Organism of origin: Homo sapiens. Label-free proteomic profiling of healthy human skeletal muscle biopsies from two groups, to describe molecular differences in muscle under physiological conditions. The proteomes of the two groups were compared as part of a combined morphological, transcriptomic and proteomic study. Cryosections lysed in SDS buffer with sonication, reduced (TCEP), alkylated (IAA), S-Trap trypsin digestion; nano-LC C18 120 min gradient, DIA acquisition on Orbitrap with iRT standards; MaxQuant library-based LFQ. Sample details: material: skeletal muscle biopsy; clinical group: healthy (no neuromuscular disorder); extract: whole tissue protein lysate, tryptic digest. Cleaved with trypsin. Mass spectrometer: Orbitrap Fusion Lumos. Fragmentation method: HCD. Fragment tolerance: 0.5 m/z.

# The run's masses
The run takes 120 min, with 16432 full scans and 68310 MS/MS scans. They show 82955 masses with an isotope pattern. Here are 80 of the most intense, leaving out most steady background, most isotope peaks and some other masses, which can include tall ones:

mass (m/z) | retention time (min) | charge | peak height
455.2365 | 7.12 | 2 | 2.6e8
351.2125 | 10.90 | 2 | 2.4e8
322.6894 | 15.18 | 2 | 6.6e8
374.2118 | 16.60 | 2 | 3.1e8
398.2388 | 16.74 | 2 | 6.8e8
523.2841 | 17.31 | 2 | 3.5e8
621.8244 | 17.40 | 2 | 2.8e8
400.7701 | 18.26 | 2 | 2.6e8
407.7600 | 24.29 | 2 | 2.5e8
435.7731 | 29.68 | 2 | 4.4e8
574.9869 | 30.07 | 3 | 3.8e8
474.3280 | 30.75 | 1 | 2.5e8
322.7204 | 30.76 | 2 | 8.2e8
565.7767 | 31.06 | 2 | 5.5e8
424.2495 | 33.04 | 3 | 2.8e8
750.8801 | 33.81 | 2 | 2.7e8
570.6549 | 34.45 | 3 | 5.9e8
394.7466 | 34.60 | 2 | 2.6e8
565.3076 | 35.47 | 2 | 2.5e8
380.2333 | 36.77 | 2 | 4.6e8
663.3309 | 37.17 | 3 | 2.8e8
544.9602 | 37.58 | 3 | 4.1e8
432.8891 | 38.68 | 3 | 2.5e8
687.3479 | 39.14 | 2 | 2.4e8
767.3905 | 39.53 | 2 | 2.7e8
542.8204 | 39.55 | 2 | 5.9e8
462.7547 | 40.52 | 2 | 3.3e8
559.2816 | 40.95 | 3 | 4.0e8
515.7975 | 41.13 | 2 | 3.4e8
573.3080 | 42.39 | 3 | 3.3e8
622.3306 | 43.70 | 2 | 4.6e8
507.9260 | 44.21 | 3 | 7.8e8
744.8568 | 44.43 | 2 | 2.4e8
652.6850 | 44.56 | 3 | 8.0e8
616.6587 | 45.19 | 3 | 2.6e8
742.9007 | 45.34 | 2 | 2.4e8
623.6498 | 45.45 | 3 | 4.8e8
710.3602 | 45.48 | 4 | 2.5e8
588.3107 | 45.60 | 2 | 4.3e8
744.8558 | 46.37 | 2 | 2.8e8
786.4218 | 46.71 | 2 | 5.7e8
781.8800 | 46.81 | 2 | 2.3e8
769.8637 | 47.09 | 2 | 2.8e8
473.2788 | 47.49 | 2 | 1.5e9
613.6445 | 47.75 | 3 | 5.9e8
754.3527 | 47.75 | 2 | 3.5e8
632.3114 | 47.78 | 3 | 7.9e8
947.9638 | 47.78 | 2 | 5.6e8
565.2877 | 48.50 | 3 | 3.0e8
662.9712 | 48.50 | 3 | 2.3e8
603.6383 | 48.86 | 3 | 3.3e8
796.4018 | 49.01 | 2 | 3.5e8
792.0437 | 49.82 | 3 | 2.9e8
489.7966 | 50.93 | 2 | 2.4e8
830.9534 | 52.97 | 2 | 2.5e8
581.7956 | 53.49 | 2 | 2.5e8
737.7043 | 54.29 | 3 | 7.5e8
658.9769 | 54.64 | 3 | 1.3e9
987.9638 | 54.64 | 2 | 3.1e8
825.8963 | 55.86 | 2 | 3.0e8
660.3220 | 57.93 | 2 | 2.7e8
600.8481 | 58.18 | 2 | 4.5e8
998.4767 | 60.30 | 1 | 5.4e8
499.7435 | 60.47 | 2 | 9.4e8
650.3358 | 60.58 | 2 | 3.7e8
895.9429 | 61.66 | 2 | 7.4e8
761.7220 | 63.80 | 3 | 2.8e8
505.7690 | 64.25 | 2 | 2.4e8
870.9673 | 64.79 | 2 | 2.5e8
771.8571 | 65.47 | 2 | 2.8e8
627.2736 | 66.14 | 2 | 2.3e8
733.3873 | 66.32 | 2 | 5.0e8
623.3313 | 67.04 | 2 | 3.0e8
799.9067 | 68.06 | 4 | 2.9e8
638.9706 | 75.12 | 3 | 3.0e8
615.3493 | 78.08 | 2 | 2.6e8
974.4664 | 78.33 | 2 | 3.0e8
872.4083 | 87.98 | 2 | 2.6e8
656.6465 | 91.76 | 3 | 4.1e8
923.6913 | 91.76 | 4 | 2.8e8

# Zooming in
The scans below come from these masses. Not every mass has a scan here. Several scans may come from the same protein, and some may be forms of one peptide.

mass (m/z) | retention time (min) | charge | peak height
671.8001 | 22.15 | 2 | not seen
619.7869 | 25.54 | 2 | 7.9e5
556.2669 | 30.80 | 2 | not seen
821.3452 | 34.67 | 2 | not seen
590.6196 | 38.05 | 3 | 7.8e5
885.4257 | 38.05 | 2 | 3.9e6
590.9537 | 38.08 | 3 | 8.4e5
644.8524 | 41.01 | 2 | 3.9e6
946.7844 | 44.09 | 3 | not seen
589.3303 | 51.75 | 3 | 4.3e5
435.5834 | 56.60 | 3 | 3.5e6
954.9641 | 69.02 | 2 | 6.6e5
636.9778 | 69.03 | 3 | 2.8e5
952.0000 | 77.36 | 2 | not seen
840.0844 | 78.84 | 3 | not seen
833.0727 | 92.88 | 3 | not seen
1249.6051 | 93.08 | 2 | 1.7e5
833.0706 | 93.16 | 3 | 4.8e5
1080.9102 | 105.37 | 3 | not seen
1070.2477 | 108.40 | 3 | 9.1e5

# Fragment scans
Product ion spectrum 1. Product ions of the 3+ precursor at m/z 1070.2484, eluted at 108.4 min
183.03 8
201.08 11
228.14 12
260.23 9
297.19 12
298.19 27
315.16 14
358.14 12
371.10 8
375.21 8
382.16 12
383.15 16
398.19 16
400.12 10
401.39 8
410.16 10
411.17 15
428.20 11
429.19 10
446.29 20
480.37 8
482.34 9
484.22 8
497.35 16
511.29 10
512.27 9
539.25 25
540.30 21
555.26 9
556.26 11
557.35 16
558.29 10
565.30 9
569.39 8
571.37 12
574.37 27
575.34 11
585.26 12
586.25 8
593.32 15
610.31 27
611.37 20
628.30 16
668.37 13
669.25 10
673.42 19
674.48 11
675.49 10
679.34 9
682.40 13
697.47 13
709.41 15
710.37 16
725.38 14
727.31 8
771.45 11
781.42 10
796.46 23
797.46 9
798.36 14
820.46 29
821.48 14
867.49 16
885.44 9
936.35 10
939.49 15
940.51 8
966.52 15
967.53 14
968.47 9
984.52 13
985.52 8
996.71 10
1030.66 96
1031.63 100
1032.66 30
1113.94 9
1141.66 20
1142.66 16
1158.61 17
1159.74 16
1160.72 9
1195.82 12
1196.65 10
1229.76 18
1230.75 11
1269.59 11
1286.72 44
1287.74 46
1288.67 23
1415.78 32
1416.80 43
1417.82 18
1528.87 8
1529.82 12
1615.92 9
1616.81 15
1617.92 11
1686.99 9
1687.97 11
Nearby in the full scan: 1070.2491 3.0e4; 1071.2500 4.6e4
Proposed peptides: {"LNSLTVVAGEPAELQASIEGAQPIFVQWLK": 0.99}
Identified fragments:
228.14 → b2
260.23 → y2
297.19 → b3-H2O
298.19 → b3-NH3
315.16 → b3
446.29 → y3
511.29 → b5-H2O
557.35 → y4-NH3
574.37 → y4
575.34 → y4 isotope
628.30 → b6
673.42 → y5
674.48 → y5 isotope
709.41 → b7-H2O
781.42 → b8-NH3
820.46 → y6
821.48 → y6 isotope
966.52 → b10-H2O
984.52 → b10
985.52 → b10 isotope
1030.66 → y8
1141.66 → y9-NH3
1142.66 → y9-NH3 isotope
1158.61 → y9
1229.76 → y10
1230.75 → y10 isotope
1286.72 → y11
1415.78 → y12
1528.87 → y13
1615.92 → y14
1686.99 → y15
1687.97 → y15 isotope

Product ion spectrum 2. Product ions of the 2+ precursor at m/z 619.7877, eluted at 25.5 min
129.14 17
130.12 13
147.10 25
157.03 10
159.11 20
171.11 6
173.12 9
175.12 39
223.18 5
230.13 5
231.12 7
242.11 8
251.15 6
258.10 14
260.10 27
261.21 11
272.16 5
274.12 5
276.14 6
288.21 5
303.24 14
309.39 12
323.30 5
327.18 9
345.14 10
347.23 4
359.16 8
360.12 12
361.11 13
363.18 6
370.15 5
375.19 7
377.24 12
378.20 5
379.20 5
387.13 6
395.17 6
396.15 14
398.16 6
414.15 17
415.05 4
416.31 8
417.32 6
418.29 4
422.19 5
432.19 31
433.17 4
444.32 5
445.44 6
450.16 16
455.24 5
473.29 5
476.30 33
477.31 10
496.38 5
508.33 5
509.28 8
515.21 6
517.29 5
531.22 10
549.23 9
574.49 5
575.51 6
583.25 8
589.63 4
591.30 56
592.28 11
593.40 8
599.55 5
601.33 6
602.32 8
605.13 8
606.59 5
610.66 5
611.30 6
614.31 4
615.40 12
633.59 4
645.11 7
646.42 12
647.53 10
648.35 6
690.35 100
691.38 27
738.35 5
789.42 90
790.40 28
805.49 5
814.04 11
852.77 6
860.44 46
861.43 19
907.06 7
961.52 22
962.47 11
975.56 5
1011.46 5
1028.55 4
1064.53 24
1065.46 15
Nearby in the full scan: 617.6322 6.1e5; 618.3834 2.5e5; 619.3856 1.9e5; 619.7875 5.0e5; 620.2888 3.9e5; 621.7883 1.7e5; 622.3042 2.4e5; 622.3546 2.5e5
Proposed peptides: {"SSCTAVVDVSDR": 0.90}
Identified fragments:
147.10 → a2
157.03 → b2-H2O
175.12 → y1 or b2
260.10 → b3-H2O
272.16 → y2-H2O
359.16 → y3-H2O
360.12 → y3-NH3
361.11 → b4-H2O
377.24 → y3
379.20 → b4
422.19 → a5
432.19 → b5-H2O
450.16 → b5
476.30 → y4
477.31 → y4 isotope
531.22 → b6-H2O
549.23 → b6
591.30 → y5
592.28 → y5 isotope
648.35 → b7
690.35 → y6
691.38 → y6 isotope
789.42 → y7
790.40 → y7 isotope
860.44 → y8
861.43 → y8 isotope
961.52 → y9
962.47 → y9 isotope
1064.53 → y10 or b11

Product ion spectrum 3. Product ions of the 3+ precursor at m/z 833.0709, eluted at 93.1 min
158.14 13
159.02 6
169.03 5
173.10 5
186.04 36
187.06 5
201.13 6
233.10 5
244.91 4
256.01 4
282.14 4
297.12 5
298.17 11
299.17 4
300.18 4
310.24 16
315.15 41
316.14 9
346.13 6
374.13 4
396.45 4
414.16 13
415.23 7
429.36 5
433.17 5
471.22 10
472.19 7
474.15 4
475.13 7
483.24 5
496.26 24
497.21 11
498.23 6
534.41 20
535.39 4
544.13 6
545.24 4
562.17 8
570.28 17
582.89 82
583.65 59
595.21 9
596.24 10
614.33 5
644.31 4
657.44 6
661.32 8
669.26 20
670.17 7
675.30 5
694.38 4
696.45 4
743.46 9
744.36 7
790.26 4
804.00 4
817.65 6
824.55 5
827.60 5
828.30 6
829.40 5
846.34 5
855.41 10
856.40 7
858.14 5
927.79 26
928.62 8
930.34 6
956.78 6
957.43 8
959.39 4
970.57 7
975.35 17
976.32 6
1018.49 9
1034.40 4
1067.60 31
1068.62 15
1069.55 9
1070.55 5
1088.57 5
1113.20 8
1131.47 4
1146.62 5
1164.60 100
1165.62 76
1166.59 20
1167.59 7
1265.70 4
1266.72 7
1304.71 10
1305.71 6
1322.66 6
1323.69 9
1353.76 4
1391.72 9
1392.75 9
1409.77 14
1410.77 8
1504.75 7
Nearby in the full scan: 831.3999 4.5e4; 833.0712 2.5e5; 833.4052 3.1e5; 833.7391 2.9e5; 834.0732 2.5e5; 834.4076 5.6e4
Proposed peptides: {"NAEVSLECELSGTPPFEVVWYK": 0.90}
Identified fragments:
158.14 → a2
169.03 → b2-NH3
186.04 → b2
297.12 → b3-H2O
298.17 → y4++ or b3-NH3
310.24 → y2
315.15 → b3
414.16 → b4
483.24 → b5-H2O
496.26 → y3
497.21 → y3 isotope
534.41 → y8++
582.89 → y9++
595.21 → y4
596.24 → b6-H2O
614.33 → b6
694.38 → y5
743.46 → b7
846.34 → b8
957.43 → b9-H2O
970.57 → y7
975.35 → b9
976.32 → b9 isotope
1067.60 → y8
1068.62 → y8 isotope
1088.57 → b10
1146.62 → y9-H2O
1164.60 → y9
1165.62 → y9 isotope
1265.70 → y10
1304.71 → y11-H2O
1305.71 → y11-H2O isotope
1322.66 → y11
1391.72 → y12-H2O
1409.77 → y12
1410.77 → y12 isotope
1504.75 → y13-H2O

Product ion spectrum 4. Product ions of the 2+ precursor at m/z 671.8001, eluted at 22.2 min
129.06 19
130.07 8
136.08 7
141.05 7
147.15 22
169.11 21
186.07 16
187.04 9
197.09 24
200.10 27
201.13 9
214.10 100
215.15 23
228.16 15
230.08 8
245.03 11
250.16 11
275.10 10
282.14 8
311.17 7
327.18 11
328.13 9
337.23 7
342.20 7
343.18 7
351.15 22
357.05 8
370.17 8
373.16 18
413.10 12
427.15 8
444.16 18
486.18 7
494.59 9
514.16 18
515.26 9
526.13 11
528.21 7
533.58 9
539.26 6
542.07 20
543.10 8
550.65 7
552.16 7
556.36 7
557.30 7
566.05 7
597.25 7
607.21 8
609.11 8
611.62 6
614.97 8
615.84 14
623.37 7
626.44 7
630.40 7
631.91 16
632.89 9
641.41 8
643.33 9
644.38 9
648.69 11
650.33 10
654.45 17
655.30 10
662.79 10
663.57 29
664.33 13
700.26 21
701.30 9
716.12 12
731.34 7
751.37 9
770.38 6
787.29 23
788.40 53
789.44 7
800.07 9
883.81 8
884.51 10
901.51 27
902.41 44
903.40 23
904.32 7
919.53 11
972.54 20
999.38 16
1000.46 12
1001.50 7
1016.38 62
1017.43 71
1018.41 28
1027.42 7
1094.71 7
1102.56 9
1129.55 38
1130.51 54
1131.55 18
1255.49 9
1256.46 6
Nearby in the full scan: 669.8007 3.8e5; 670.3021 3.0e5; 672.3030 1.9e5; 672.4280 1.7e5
Proposed peptides: {"VNINDSGEYTCK": 0.90}
Identified fragments:
129.06 → y1-H2O
136.08 → Y immonium
147.15 → y1
186.07 → a2
197.09 → b2-NH3
214.10 → b2
250.16 → y2
327.18 → b3
351.15 → y3
514.16 → y4
528.21 → a5
539.26 → b5-NH3
643.33 → b6 or y5
662.79 → parent-H2O++
700.26 → y6 or b7
770.38 → y7-NH3
787.29 → y7
902.41 → y8
903.40 → y8 isotope
999.38 → y9-NH3
1000.46 → y9-NH3 isotope
1016.38 → y9
1129.55 → y10

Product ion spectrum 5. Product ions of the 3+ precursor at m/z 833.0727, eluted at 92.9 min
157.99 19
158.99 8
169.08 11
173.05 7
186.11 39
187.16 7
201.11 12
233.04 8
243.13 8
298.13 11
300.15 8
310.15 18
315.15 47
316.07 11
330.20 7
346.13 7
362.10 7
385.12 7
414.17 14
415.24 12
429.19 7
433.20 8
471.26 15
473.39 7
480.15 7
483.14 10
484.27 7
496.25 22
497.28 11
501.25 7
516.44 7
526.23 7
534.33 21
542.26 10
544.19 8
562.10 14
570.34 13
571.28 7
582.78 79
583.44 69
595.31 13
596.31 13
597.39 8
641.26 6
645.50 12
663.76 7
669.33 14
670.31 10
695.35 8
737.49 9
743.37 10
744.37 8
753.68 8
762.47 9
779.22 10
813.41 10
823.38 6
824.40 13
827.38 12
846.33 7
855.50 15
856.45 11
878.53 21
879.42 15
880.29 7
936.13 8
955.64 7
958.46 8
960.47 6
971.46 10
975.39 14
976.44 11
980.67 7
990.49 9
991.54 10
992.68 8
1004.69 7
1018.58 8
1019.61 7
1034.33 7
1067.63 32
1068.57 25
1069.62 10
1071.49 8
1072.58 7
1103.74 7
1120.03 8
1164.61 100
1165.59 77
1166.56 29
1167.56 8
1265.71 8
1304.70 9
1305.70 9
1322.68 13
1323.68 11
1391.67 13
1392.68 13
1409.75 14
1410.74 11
Same precursor as scan 3 and at about the same time. Shared peaks include that scan's y4, y8, y8++, y9, y9++, y10, y11 and y12.
Proposed peptides: {"NAEVSLECELSGTPPFEVVWYK": 0.90}
Identified fragments:
169.08 → b2-NH3
186.11 → b2
298.13 → b3-NH3 or y4++
310.15 → y2
315.15 → b3
414.17 → b4
483.14 → b5-H2O
496.25 → y3
501.25 → b5
534.33 → y8++
582.78 → y9++
595.31 → y4
743.37 → b7
823.38 → y6
827.38 → parent-H2O+++
846.33 → b8
958.46 → b9-NH3
975.39 → b9
1067.63 → y8
1068.57 → y8 isotope
1071.49 → b10-NH3
1164.61 → y9
1165.59 → y9 isotope
1265.71 → y10
1304.70 → y11-H2O
1305.70 → y11-H2O isotope
1322.68 → y11
1323.68 → y11 isotope
1391.67 → y12-H2O
1392.68 → y12-NH3
1409.75 → y12
1410.74 → y12 isotope

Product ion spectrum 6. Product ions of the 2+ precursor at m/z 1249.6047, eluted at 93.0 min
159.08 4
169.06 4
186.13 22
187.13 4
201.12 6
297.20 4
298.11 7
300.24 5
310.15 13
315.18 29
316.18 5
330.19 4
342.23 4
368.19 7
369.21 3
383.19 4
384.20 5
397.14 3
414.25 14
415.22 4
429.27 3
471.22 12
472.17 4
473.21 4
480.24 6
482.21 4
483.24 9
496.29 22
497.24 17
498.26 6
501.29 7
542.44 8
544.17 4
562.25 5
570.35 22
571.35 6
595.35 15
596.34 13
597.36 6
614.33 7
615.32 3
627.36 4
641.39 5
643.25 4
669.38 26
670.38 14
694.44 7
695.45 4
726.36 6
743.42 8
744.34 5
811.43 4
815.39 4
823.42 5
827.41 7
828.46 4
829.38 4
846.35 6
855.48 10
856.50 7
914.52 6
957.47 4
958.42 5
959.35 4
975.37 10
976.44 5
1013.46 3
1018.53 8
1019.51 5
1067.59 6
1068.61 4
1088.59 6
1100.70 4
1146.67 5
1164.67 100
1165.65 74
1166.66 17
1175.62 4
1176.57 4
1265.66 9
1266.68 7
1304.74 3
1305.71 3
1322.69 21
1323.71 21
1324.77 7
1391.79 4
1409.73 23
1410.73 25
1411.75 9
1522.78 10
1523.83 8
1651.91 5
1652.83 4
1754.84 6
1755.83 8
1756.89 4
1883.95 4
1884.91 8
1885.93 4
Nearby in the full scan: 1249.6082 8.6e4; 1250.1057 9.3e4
Proposed peptides: {"NAEVSLECELSGTPPFEVVWYK with an M+1 precursor": 0.90}
Identified fragments:
159.08 → W immonium
169.06 → b2-NH3
186.13 → b2
297.20 → b3-H2O
298.11 → b3-NH3
310.15 → y2
315.18 → b3
397.14 → b4-NH3
414.25 → b4
415.22 → b4 isotope
473.21 → a5
483.24 → b5-H2O
496.29 → y3
501.29 → b5
595.35 → y4
614.33 → b6
615.32 → b6 isotope
694.44 → y5
695.45 → y5 isotope
726.36 → b7-NH3
743.42 → b7
744.34 → b7 isotope
823.42 → y6
846.35 → b8
957.47 → b9-H2O
958.42 → b9-NH3
959.35 → b9-NH3 isotope
975.37 → b9
976.44 → b9 isotope
1067.59 → y8
1068.61 → y8 isotope
1088.59 → b10
1146.67 → y9-H2O
1164.67 → y9
1165.65 → y9 isotope
1175.62 → b11
1176.57 → b11 isotope
1265.66 → y10
1266.68 → y10 isotope
1304.74 → y11-H2O
1322.69 → y11
1323.71 → y11 isotope
1391.79 → y12-H2O
1409.73 → y12
1522.78 → y13
1523.83 → y13 isotope
1651.91 → y14
1652.83 → y14 isotope
1754.84 → y15
1883.95 → y16
1884.91 → b18-H2O

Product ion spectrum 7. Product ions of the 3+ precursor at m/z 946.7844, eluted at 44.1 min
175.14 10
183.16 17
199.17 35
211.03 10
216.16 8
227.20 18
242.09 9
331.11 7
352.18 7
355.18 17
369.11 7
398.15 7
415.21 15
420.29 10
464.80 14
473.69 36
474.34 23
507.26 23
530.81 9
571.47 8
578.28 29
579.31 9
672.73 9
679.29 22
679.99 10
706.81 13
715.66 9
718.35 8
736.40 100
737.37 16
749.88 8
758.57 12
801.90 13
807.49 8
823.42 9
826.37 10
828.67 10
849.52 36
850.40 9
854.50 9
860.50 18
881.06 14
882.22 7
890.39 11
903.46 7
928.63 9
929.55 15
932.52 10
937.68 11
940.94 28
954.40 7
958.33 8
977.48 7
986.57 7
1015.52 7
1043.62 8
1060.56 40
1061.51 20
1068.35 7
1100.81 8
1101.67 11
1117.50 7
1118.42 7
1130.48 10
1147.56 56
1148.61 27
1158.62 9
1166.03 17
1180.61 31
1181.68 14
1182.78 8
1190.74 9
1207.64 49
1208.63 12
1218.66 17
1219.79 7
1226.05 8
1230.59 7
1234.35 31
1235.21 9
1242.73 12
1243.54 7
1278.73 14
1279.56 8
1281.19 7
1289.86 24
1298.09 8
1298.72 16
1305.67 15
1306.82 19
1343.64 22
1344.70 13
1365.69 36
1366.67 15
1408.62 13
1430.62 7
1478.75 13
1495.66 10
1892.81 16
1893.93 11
Proposed peptides: {"ILQTDLSHSGQYSCSASNPLGTASSSAR": 0.90}
Identified fragments:
175.14 → y1
199.17 → a2
227.20 → b2
355.18 → b3
420.29 → y4
473.69 → y10++
507.26 → y5
530.81 → y11++
571.47 → b5
578.28 → y6
579.31 → y6 isotope
679.29 → y7
718.35 → y8-H2O
736.40 → y8
737.37 → y8 isotope
758.57 → b14-H2O++
801.90 → b15-H2O++
849.52 → y9
850.40 → y9 isotope
881.06 → b17-H2O++
890.39 → b17++ or b8-H2O
929.55 → y10-NH3
940.94 → parent-H2O+++
977.48 → b9-H2O
986.57 → b19-H2O++
1060.56 → y11
1061.51 → y11 isotope
1147.56 → y12
1148.61 → y12 isotope
1180.61 → b11
1181.68 → b11 isotope
1218.66 → y13
1219.79 → y13 isotope
1242.73 → y25++
1305.67 → y14
1306.82 → y26++
1343.64 → b12
1344.70 → b12 isotope
1408.62 → y15
1430.62 → b13
1495.66 → y16
1892.81 → b18
1893.93 → b18 isotope

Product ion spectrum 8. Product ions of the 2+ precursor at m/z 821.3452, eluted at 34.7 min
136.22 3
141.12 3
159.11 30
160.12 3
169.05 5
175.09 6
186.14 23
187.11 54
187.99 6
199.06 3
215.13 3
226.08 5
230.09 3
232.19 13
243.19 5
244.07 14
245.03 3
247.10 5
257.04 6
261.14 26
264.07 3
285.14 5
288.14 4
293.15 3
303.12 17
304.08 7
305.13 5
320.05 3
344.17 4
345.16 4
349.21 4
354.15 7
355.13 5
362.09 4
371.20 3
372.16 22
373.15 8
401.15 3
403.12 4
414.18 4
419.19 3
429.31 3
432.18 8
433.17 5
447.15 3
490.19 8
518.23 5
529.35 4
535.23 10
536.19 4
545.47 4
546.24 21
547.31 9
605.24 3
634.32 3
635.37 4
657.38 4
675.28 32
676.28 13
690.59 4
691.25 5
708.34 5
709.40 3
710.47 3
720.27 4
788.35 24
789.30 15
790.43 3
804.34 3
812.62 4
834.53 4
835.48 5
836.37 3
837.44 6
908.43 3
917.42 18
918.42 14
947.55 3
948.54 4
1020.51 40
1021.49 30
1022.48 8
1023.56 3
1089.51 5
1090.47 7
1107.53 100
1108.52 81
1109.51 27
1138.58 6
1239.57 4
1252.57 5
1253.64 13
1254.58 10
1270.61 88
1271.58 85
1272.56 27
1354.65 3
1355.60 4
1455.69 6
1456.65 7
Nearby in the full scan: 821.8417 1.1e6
Proposed peptides: {"DAGQYSCEIENEAGR": 0.90}
Identified fragments:
136.22 → Y immonium
159.11 → a2
169.05 → b2-H2O
175.09 → y1
187.11 → b2
215.13 → y2-NH3
226.08 → b3-H2O
232.19 → y2
244.07 → b3
285.14 → y3-H2O
303.12 → y3
344.17 → a4
354.15 → b4-H2O
372.16 → b4
373.15 → b4 isotope
414.18 → y4-H2O
432.18 → y4
518.23 → b5-NH3
535.23 → b5
536.19 → b5 isotope
546.24 → y5
547.31 → y5 isotope
605.24 → b6-NH3
657.38 → y6-H2O
675.28 → y6
676.28 → y6 isotope
708.34 → b7-NH3
788.35 → y7
789.30 → y7 isotope
917.42 → y8
918.42 → y8 isotope
1020.51 → y9
1021.49 → y9 isotope
1089.51 → y10-H2O
1090.47 → y10-NH3
1107.53 → y10
1108.52 → y10 isotope
1252.57 → y11-H2O
1270.61 → y11
1271.58 → y11 isotope
1455.69 → y13

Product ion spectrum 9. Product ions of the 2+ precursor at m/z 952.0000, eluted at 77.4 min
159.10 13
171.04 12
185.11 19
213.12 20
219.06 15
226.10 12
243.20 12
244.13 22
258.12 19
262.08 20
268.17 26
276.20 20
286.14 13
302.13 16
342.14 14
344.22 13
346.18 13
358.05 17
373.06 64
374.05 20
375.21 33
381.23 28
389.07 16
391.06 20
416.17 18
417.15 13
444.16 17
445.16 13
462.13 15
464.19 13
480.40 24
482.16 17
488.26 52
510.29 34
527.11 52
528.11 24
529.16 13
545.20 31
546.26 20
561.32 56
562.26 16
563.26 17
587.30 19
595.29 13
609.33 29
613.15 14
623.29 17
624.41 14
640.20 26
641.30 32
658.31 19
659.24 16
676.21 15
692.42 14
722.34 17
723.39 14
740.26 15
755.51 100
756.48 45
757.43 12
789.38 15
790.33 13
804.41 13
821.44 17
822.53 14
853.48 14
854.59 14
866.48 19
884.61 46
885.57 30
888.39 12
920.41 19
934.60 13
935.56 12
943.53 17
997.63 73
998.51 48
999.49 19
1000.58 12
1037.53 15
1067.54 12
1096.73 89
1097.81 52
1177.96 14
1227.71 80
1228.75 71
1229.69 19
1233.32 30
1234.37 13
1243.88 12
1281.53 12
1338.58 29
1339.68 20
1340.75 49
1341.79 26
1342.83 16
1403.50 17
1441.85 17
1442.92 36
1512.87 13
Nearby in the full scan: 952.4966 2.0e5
Proposed peptides: {"ENM[Oxidation]ATLMVLEPAVIVEK": 0.99}
Identified fragments:
226.10 → b2-H2O
244.13 → b2
258.12 → y2-H2O
276.20 → y2
373.06 → b3-H2O
375.21 → y3
391.06 → b3
444.16 → b4-H2O
462.13 → b4
488.26 → y4
545.20 → b5-H2O
563.26 → b5
587.30 → y5
658.31 → b6-H2O
676.21 → b6
755.51 → y7
756.48 → y7 isotope
789.38 → b7-H2O
866.48 → y8-H2O
884.61 → y8
885.57 → y8 isotope
888.39 → b8-H2O
997.63 → y9
998.51 → y9 isotope
1096.73 → y10
1097.81 → y10 isotope
1227.71 → y11
1228.75 → y11 isotope
1340.75 → y12
1341.79 → y12 isotope
1441.85 → y13
1512.87 → y14

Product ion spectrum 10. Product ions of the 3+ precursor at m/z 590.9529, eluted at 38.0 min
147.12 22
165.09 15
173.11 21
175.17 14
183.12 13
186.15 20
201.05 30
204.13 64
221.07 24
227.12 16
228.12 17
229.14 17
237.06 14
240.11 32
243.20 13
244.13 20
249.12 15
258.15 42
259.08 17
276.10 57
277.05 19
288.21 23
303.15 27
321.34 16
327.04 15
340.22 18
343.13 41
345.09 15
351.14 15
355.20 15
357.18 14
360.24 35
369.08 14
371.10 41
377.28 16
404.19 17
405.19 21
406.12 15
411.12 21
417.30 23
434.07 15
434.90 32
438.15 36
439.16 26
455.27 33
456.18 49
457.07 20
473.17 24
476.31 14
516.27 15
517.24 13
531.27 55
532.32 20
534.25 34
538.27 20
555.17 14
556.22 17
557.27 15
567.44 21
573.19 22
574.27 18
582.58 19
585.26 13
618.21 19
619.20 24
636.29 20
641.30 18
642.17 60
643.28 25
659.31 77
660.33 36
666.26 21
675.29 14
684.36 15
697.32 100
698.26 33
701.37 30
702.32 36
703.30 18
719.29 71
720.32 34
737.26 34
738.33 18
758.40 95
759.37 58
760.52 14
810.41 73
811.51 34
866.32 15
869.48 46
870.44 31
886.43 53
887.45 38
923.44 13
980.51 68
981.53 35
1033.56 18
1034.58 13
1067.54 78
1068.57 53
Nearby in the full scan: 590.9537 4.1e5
Proposed peptides: {"QDAGTYTFQVQNNVGK with an M+1 precursor": 0.98}
Identified fragments:
147.12 → y1
186.15 → y2-H2O
204.13 → y2
244.13 → b2
303.15 → y3
417.30 → y4
473.17 → b5
531.27 → y5
532.32 → y5 isotope
556.22 → b10++
618.21 → b6-H2O
619.20 → b6-NH3
636.29 → b6
641.30 → y6-H2O
659.31 → y6
660.33 → y6 isotope
737.26 → b7
738.33 → b7 isotope
758.40 → y7
759.37 → y7 isotope
866.32 → b8-H2O
886.43 → y8
887.45 → y8 isotope
1033.56 → y9
1034.58 → y9 isotope

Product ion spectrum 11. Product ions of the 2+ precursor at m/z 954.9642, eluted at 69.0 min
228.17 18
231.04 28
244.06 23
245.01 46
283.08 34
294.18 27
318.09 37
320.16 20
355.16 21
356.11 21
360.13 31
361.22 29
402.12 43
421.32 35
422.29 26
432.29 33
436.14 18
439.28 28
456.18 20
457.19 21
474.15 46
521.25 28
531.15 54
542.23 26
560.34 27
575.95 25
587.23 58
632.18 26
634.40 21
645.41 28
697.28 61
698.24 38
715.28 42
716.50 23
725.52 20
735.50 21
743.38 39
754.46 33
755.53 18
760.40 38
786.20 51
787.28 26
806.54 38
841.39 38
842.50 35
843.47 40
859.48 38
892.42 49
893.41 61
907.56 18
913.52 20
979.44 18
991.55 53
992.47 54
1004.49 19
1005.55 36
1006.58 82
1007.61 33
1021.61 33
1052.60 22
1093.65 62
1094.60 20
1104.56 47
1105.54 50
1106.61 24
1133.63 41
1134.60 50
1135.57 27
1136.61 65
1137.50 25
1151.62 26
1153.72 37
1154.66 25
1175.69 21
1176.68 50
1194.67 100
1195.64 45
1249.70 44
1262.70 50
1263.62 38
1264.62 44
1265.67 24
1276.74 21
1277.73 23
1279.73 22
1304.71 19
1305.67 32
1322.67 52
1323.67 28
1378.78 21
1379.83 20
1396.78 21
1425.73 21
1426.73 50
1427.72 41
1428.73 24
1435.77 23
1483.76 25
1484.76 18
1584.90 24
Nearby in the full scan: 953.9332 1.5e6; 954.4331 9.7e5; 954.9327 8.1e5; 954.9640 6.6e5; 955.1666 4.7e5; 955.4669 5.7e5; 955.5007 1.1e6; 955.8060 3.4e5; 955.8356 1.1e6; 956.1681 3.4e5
Proposed peptides: {"DDENLQTSFVDNVATLK": 0.99}
Identified fragments:
231.04 → b2
360.13 → b3
361.22 → y3
432.29 → y4
456.18 → b4-H2O
457.19 → b4-NH3
474.15 → b4
587.23 → b5
645.41 → y6
697.28 → b6-H2O
715.28 → b6
760.40 → y7
859.48 → y8
1006.58 → y9
1007.61 → y9 isotope
1093.65 → y10
1094.60 → y10 isotope
1194.67 → y11
1195.64 → y11 isotope
1264.62 → b11
1265.67 → b11 isotope
1304.71 → y12-H2O
1322.67 → y12
1323.67 → y12 isotope
1435.77 → y13

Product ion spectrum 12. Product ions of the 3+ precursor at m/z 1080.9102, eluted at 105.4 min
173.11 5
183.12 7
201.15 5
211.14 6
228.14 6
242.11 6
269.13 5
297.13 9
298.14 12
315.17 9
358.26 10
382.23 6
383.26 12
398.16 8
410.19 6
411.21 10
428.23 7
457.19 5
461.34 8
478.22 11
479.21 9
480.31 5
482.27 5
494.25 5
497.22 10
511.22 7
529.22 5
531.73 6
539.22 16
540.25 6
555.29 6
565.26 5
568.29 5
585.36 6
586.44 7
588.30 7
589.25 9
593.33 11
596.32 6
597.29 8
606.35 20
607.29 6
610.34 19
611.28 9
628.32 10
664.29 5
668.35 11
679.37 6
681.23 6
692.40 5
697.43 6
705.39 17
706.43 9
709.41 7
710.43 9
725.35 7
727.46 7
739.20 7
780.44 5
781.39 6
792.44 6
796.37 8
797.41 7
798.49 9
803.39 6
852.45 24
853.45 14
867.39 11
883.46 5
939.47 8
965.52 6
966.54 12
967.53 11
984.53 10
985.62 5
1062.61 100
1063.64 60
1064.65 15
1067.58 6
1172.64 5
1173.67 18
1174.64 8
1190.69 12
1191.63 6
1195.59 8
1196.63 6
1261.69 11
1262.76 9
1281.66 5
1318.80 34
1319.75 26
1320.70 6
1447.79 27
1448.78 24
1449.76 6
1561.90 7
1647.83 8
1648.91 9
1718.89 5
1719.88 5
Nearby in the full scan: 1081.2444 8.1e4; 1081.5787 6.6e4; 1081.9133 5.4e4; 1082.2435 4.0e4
Compared with scan 1, this peptide measures about 31.99 Da heavier. The peaks in common include that scan's b2, b3, b6 and b10. Shifted by that mass: scan 1's y3 to 478.22, y4 to 606.35, y5 to 705.39, y6 to 852.45, y8 to 1062.61.
Proposed peptides: {"LNSLTVVAGEPAELQASIEGAQPIFVQW[Dioxidation]LK": 0.90}
Identified fragments:
211.14 → b2-NH3
228.14 → b2
297.13 → b3-H2O
298.14 → b3-NH3
315.17 → b3
410.19 → b4-H2O
411.21 → b4-NH3
428.23 → b4
461.34 → y3-NH3
478.22 → y3
511.22 → b5-H2O
529.22 → b5
588.30 → y4-H2O
589.25 → y4-NH3
606.35 → y4
607.29 → y4 isotope
610.34 → b6-H2O
611.28 → b6-H2O isotope
628.32 → b6
705.39 → y5
706.43 → y5 isotope
709.41 → b7-H2O
710.43 → b7-NH3
727.46 → b7
780.44 → b8-H2O
798.49 → b8
852.45 → y6
853.45 → y6 isotope
965.52 → y7
966.54 → b10-H2O
984.53 → b10
985.62 → b10 isotope
1062.61 → y8
1063.64 → y8 isotope
1172.64 → y9-H2O
1173.67 → y9-NH3
1174.64 → y9-NH3 isotope
1190.69 → y9
1191.63 → y9 isotope
1195.59 → b24++
1261.69 → y10
1262.76 → y10 isotope
1281.66 → b13
1318.80 → y11
1319.75 → y11 isotope
1447.79 → y12
1448.78 → y12 isotope
1647.83 → y14
1648.91 → y14 isotope
1718.89 → y15
1719.88 → y15 isotope

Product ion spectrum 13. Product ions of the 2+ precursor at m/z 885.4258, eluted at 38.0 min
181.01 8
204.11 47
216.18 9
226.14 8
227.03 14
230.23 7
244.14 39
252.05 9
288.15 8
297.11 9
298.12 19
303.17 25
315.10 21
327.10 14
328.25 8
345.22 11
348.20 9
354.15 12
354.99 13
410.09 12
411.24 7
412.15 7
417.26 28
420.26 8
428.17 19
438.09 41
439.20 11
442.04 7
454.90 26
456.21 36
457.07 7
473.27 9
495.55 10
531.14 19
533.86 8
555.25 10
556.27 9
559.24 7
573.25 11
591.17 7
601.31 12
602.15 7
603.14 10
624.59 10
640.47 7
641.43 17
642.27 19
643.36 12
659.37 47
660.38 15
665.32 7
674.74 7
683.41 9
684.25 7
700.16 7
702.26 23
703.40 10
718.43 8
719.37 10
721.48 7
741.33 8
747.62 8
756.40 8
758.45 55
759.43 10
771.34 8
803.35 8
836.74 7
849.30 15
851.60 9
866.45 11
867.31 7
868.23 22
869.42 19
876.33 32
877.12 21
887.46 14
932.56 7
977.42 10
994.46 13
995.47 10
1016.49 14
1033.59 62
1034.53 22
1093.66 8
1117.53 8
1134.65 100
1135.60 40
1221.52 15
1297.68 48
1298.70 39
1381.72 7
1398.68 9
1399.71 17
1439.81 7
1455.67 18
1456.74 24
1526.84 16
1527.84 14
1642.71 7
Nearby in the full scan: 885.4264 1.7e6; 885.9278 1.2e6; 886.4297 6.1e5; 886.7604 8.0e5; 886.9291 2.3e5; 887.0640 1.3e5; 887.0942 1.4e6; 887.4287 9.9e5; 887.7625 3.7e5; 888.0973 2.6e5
Proposed peptides: {"QDAGTYTFQVQNNVGK": 0.99}
Identified fragments:
204.11 → y2
216.18 → a2
226.14 → b2-H2O
227.03 → b2-NH3
244.14 → b2
297.11 → b3-H2O
298.12 → b3-NH3
303.17 → y3
315.10 → b3
354.15 → b4-H2O
417.26 → y4
456.21 → b5-NH3
457.07 → b5-NH3 isotope
473.27 → b5
640.47 → y11-H2O++
641.43 → y6-H2O
659.37 → y6
660.38 → y6 isotope
700.16 → y12++
719.37 → b7-H2O or y13-H2O++
741.33 → y7-NH3
758.45 → y7
759.43 → y7 isotope
866.45 → b8-H2O
876.33 → parent-H2O++
994.46 → b9-H2O
1016.49 → y9-NH3
1033.59 → y9
1034.53 → y9 isotope
1117.53 → y10-NH3
1134.65 → y10
1135.60 → y10 isotope
1221.52 → b11-H2O
1297.68 → y11
1298.70 → y11 isotope
1381.72 → y12-NH3
1398.68 → y12
1455.67 → y13
1526.84 → y14
1527.84 → y14 isotope

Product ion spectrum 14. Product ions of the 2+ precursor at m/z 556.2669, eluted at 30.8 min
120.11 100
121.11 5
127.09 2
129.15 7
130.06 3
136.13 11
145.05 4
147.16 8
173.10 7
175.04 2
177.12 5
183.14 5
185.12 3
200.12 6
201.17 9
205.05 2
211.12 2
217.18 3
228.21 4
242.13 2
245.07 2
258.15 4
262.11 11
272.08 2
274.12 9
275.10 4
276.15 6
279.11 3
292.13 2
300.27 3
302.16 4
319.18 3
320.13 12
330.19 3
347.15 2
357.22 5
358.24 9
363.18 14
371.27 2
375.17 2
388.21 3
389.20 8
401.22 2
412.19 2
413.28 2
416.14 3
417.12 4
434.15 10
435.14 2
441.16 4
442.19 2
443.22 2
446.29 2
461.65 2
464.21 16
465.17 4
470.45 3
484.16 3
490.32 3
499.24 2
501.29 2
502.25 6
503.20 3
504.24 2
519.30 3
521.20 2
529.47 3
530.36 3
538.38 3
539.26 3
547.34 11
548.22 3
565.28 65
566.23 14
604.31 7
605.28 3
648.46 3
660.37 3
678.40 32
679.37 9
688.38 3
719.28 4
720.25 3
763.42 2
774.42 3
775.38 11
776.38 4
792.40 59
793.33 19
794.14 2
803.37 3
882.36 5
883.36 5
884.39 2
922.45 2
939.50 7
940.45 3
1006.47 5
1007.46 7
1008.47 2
Proposed peptides: {"DGFNITTSEK": 0.99}
Identified fragments:
120.11 → F immonium
129.15 → y1-H2O
145.05 → a2
147.16 → y1
173.10 → b2
258.15 → y2-H2O
274.12 → y5-H2O++
276.15 → y2
292.13 → a3
302.16 → b3-H2O
320.13 → b3
363.18 → y3
416.14 → b4-H2O
417.12 → b4-NH3
434.15 → b4
435.14 → b4 isotope
464.21 → y4
465.17 → y4 isotope
519.30 → a5
565.28 → y5
566.23 → y5 isotope
660.37 → y6-H2O
678.40 → y6
679.37 → y6 isotope
774.42 → y7-H2O
775.38 → y7-NH3
776.38 → y7-NH3 isotope
792.40 → y7
793.33 → y7 isotope
922.45 → y8-NH3
939.50 → y8
940.45 → y8 isotope

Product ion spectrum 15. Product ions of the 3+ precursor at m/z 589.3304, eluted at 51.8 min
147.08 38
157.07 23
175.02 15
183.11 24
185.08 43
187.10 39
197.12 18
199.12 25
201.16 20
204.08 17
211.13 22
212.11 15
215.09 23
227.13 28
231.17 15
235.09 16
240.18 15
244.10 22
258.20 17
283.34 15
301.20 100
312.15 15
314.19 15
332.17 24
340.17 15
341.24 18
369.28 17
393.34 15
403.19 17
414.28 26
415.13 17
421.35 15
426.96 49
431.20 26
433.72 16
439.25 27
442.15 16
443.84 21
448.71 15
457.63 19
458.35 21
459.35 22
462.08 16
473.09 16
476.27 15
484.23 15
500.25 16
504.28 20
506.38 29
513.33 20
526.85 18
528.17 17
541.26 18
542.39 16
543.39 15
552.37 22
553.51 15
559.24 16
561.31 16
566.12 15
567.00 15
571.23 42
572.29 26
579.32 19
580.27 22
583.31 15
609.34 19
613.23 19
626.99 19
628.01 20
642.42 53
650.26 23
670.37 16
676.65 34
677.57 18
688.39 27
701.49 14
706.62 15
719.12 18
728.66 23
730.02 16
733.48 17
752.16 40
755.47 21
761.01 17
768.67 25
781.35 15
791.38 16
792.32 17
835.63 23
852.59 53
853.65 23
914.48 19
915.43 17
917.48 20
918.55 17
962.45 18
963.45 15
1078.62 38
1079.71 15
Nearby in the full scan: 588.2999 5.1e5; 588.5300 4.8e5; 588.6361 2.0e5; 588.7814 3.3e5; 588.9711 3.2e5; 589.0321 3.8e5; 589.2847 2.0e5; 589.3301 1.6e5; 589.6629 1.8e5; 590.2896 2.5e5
Proposed peptides: {"PSFVKEPEPLEVLPGK": 0.99}
Identified fragments:
147.08 → y1
157.07 → a2
185.08 → b2
187.10 → y2-NH3
204.08 → y2
301.20 → y3
314.19 → b3-H2O
332.17 → b3
393.34 → b7++
414.28 → y4
426.96 → y8++
431.20 → b4
506.38 → b9++
513.33 → y5
559.24 → b5
642.42 → y6
670.37 → b6-H2O
676.65 → b12++
688.39 → b6
733.48 → b13++
755.47 → y7
791.38 → y14++
852.59 → y8
853.65 → y8 isotope
914.48 → b8
1078.62 → y10
1079.71 → y10 isotope

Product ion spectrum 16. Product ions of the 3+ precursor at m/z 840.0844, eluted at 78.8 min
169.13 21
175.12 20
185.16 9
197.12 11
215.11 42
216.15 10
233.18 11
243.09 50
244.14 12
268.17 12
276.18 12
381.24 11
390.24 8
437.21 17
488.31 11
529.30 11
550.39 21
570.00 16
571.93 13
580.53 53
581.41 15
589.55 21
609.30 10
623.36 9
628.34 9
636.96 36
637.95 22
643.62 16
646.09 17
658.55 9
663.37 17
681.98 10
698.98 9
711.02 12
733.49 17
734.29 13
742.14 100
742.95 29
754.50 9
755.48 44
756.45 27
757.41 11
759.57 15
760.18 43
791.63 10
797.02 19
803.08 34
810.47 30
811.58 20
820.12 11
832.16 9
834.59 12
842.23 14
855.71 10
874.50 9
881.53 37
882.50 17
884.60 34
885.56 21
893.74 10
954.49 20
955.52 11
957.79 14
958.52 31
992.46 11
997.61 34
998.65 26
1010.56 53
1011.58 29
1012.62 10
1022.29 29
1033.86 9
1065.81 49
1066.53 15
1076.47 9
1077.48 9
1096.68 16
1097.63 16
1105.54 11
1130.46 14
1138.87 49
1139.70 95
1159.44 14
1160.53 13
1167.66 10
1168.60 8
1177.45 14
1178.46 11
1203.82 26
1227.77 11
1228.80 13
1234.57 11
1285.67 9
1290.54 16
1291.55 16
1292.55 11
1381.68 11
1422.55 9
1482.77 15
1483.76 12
Proposed peptides: none found

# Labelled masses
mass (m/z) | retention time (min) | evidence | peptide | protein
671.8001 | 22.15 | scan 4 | VNINDSGEYTCK | TTN
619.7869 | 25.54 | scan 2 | SSCTAVVDVSDR | TTN
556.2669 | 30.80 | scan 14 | DGFNITTSEK | TTN
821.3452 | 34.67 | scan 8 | DAGQYSCEIENEAGR | TTN
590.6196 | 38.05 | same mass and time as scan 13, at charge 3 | QDAGTYTFQVQNNVGK | TTN
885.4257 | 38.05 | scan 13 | QDAGTYTFQVQNNVGK | TTN
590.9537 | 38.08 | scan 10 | QDAGTYTFQVQNNVGK with an M+1 precursor | TTN
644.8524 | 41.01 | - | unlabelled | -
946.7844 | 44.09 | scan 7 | ILQTDLSHSGQYSCSASNPLGTASSSAR | TTN
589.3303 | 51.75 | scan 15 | PSFVKEPEPLEVLPGK | TTN
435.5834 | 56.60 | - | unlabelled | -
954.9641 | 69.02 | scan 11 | DDENLQTSFVDNVATLK | TTN
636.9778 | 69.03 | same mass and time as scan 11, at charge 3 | DDENLQTSFVDNVATLK | TTN
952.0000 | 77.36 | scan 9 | ENM[Oxidation]ATLMVLEPAVIVEK | TTN
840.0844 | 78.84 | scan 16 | unlabelled | -
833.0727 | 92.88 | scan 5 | NAEVSLECELSGTPPFEVVWYK | TTN
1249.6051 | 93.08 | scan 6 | NAEVSLECELSGTPPFEVVWYK with an M+1 precursor | TTN
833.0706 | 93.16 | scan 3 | NAEVSLECELSGTPPFEVVWYK | TTN
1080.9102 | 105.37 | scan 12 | LNSLTVVAGEPAELQASIEGAQPIFVQW[Dioxidation]LK | TTN
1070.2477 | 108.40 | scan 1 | LNSLTVVAGEPAELQASIEGAQPIFVQWLK | TTN

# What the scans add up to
- Scans 1, 2, 3, 4, 5, 6, 7, 8, 9, 10, 11, 12, 13, 14 and 15: 11 peptides of Titin (TTN, Q8WZ42). These scans cover residues 6458-6479, 6543-6572, 6620-6636, 6696-6723, 6820-6835, 6949-6958, 6979-6993, 7068-7079 and 7144-7188 of its 34350 residues.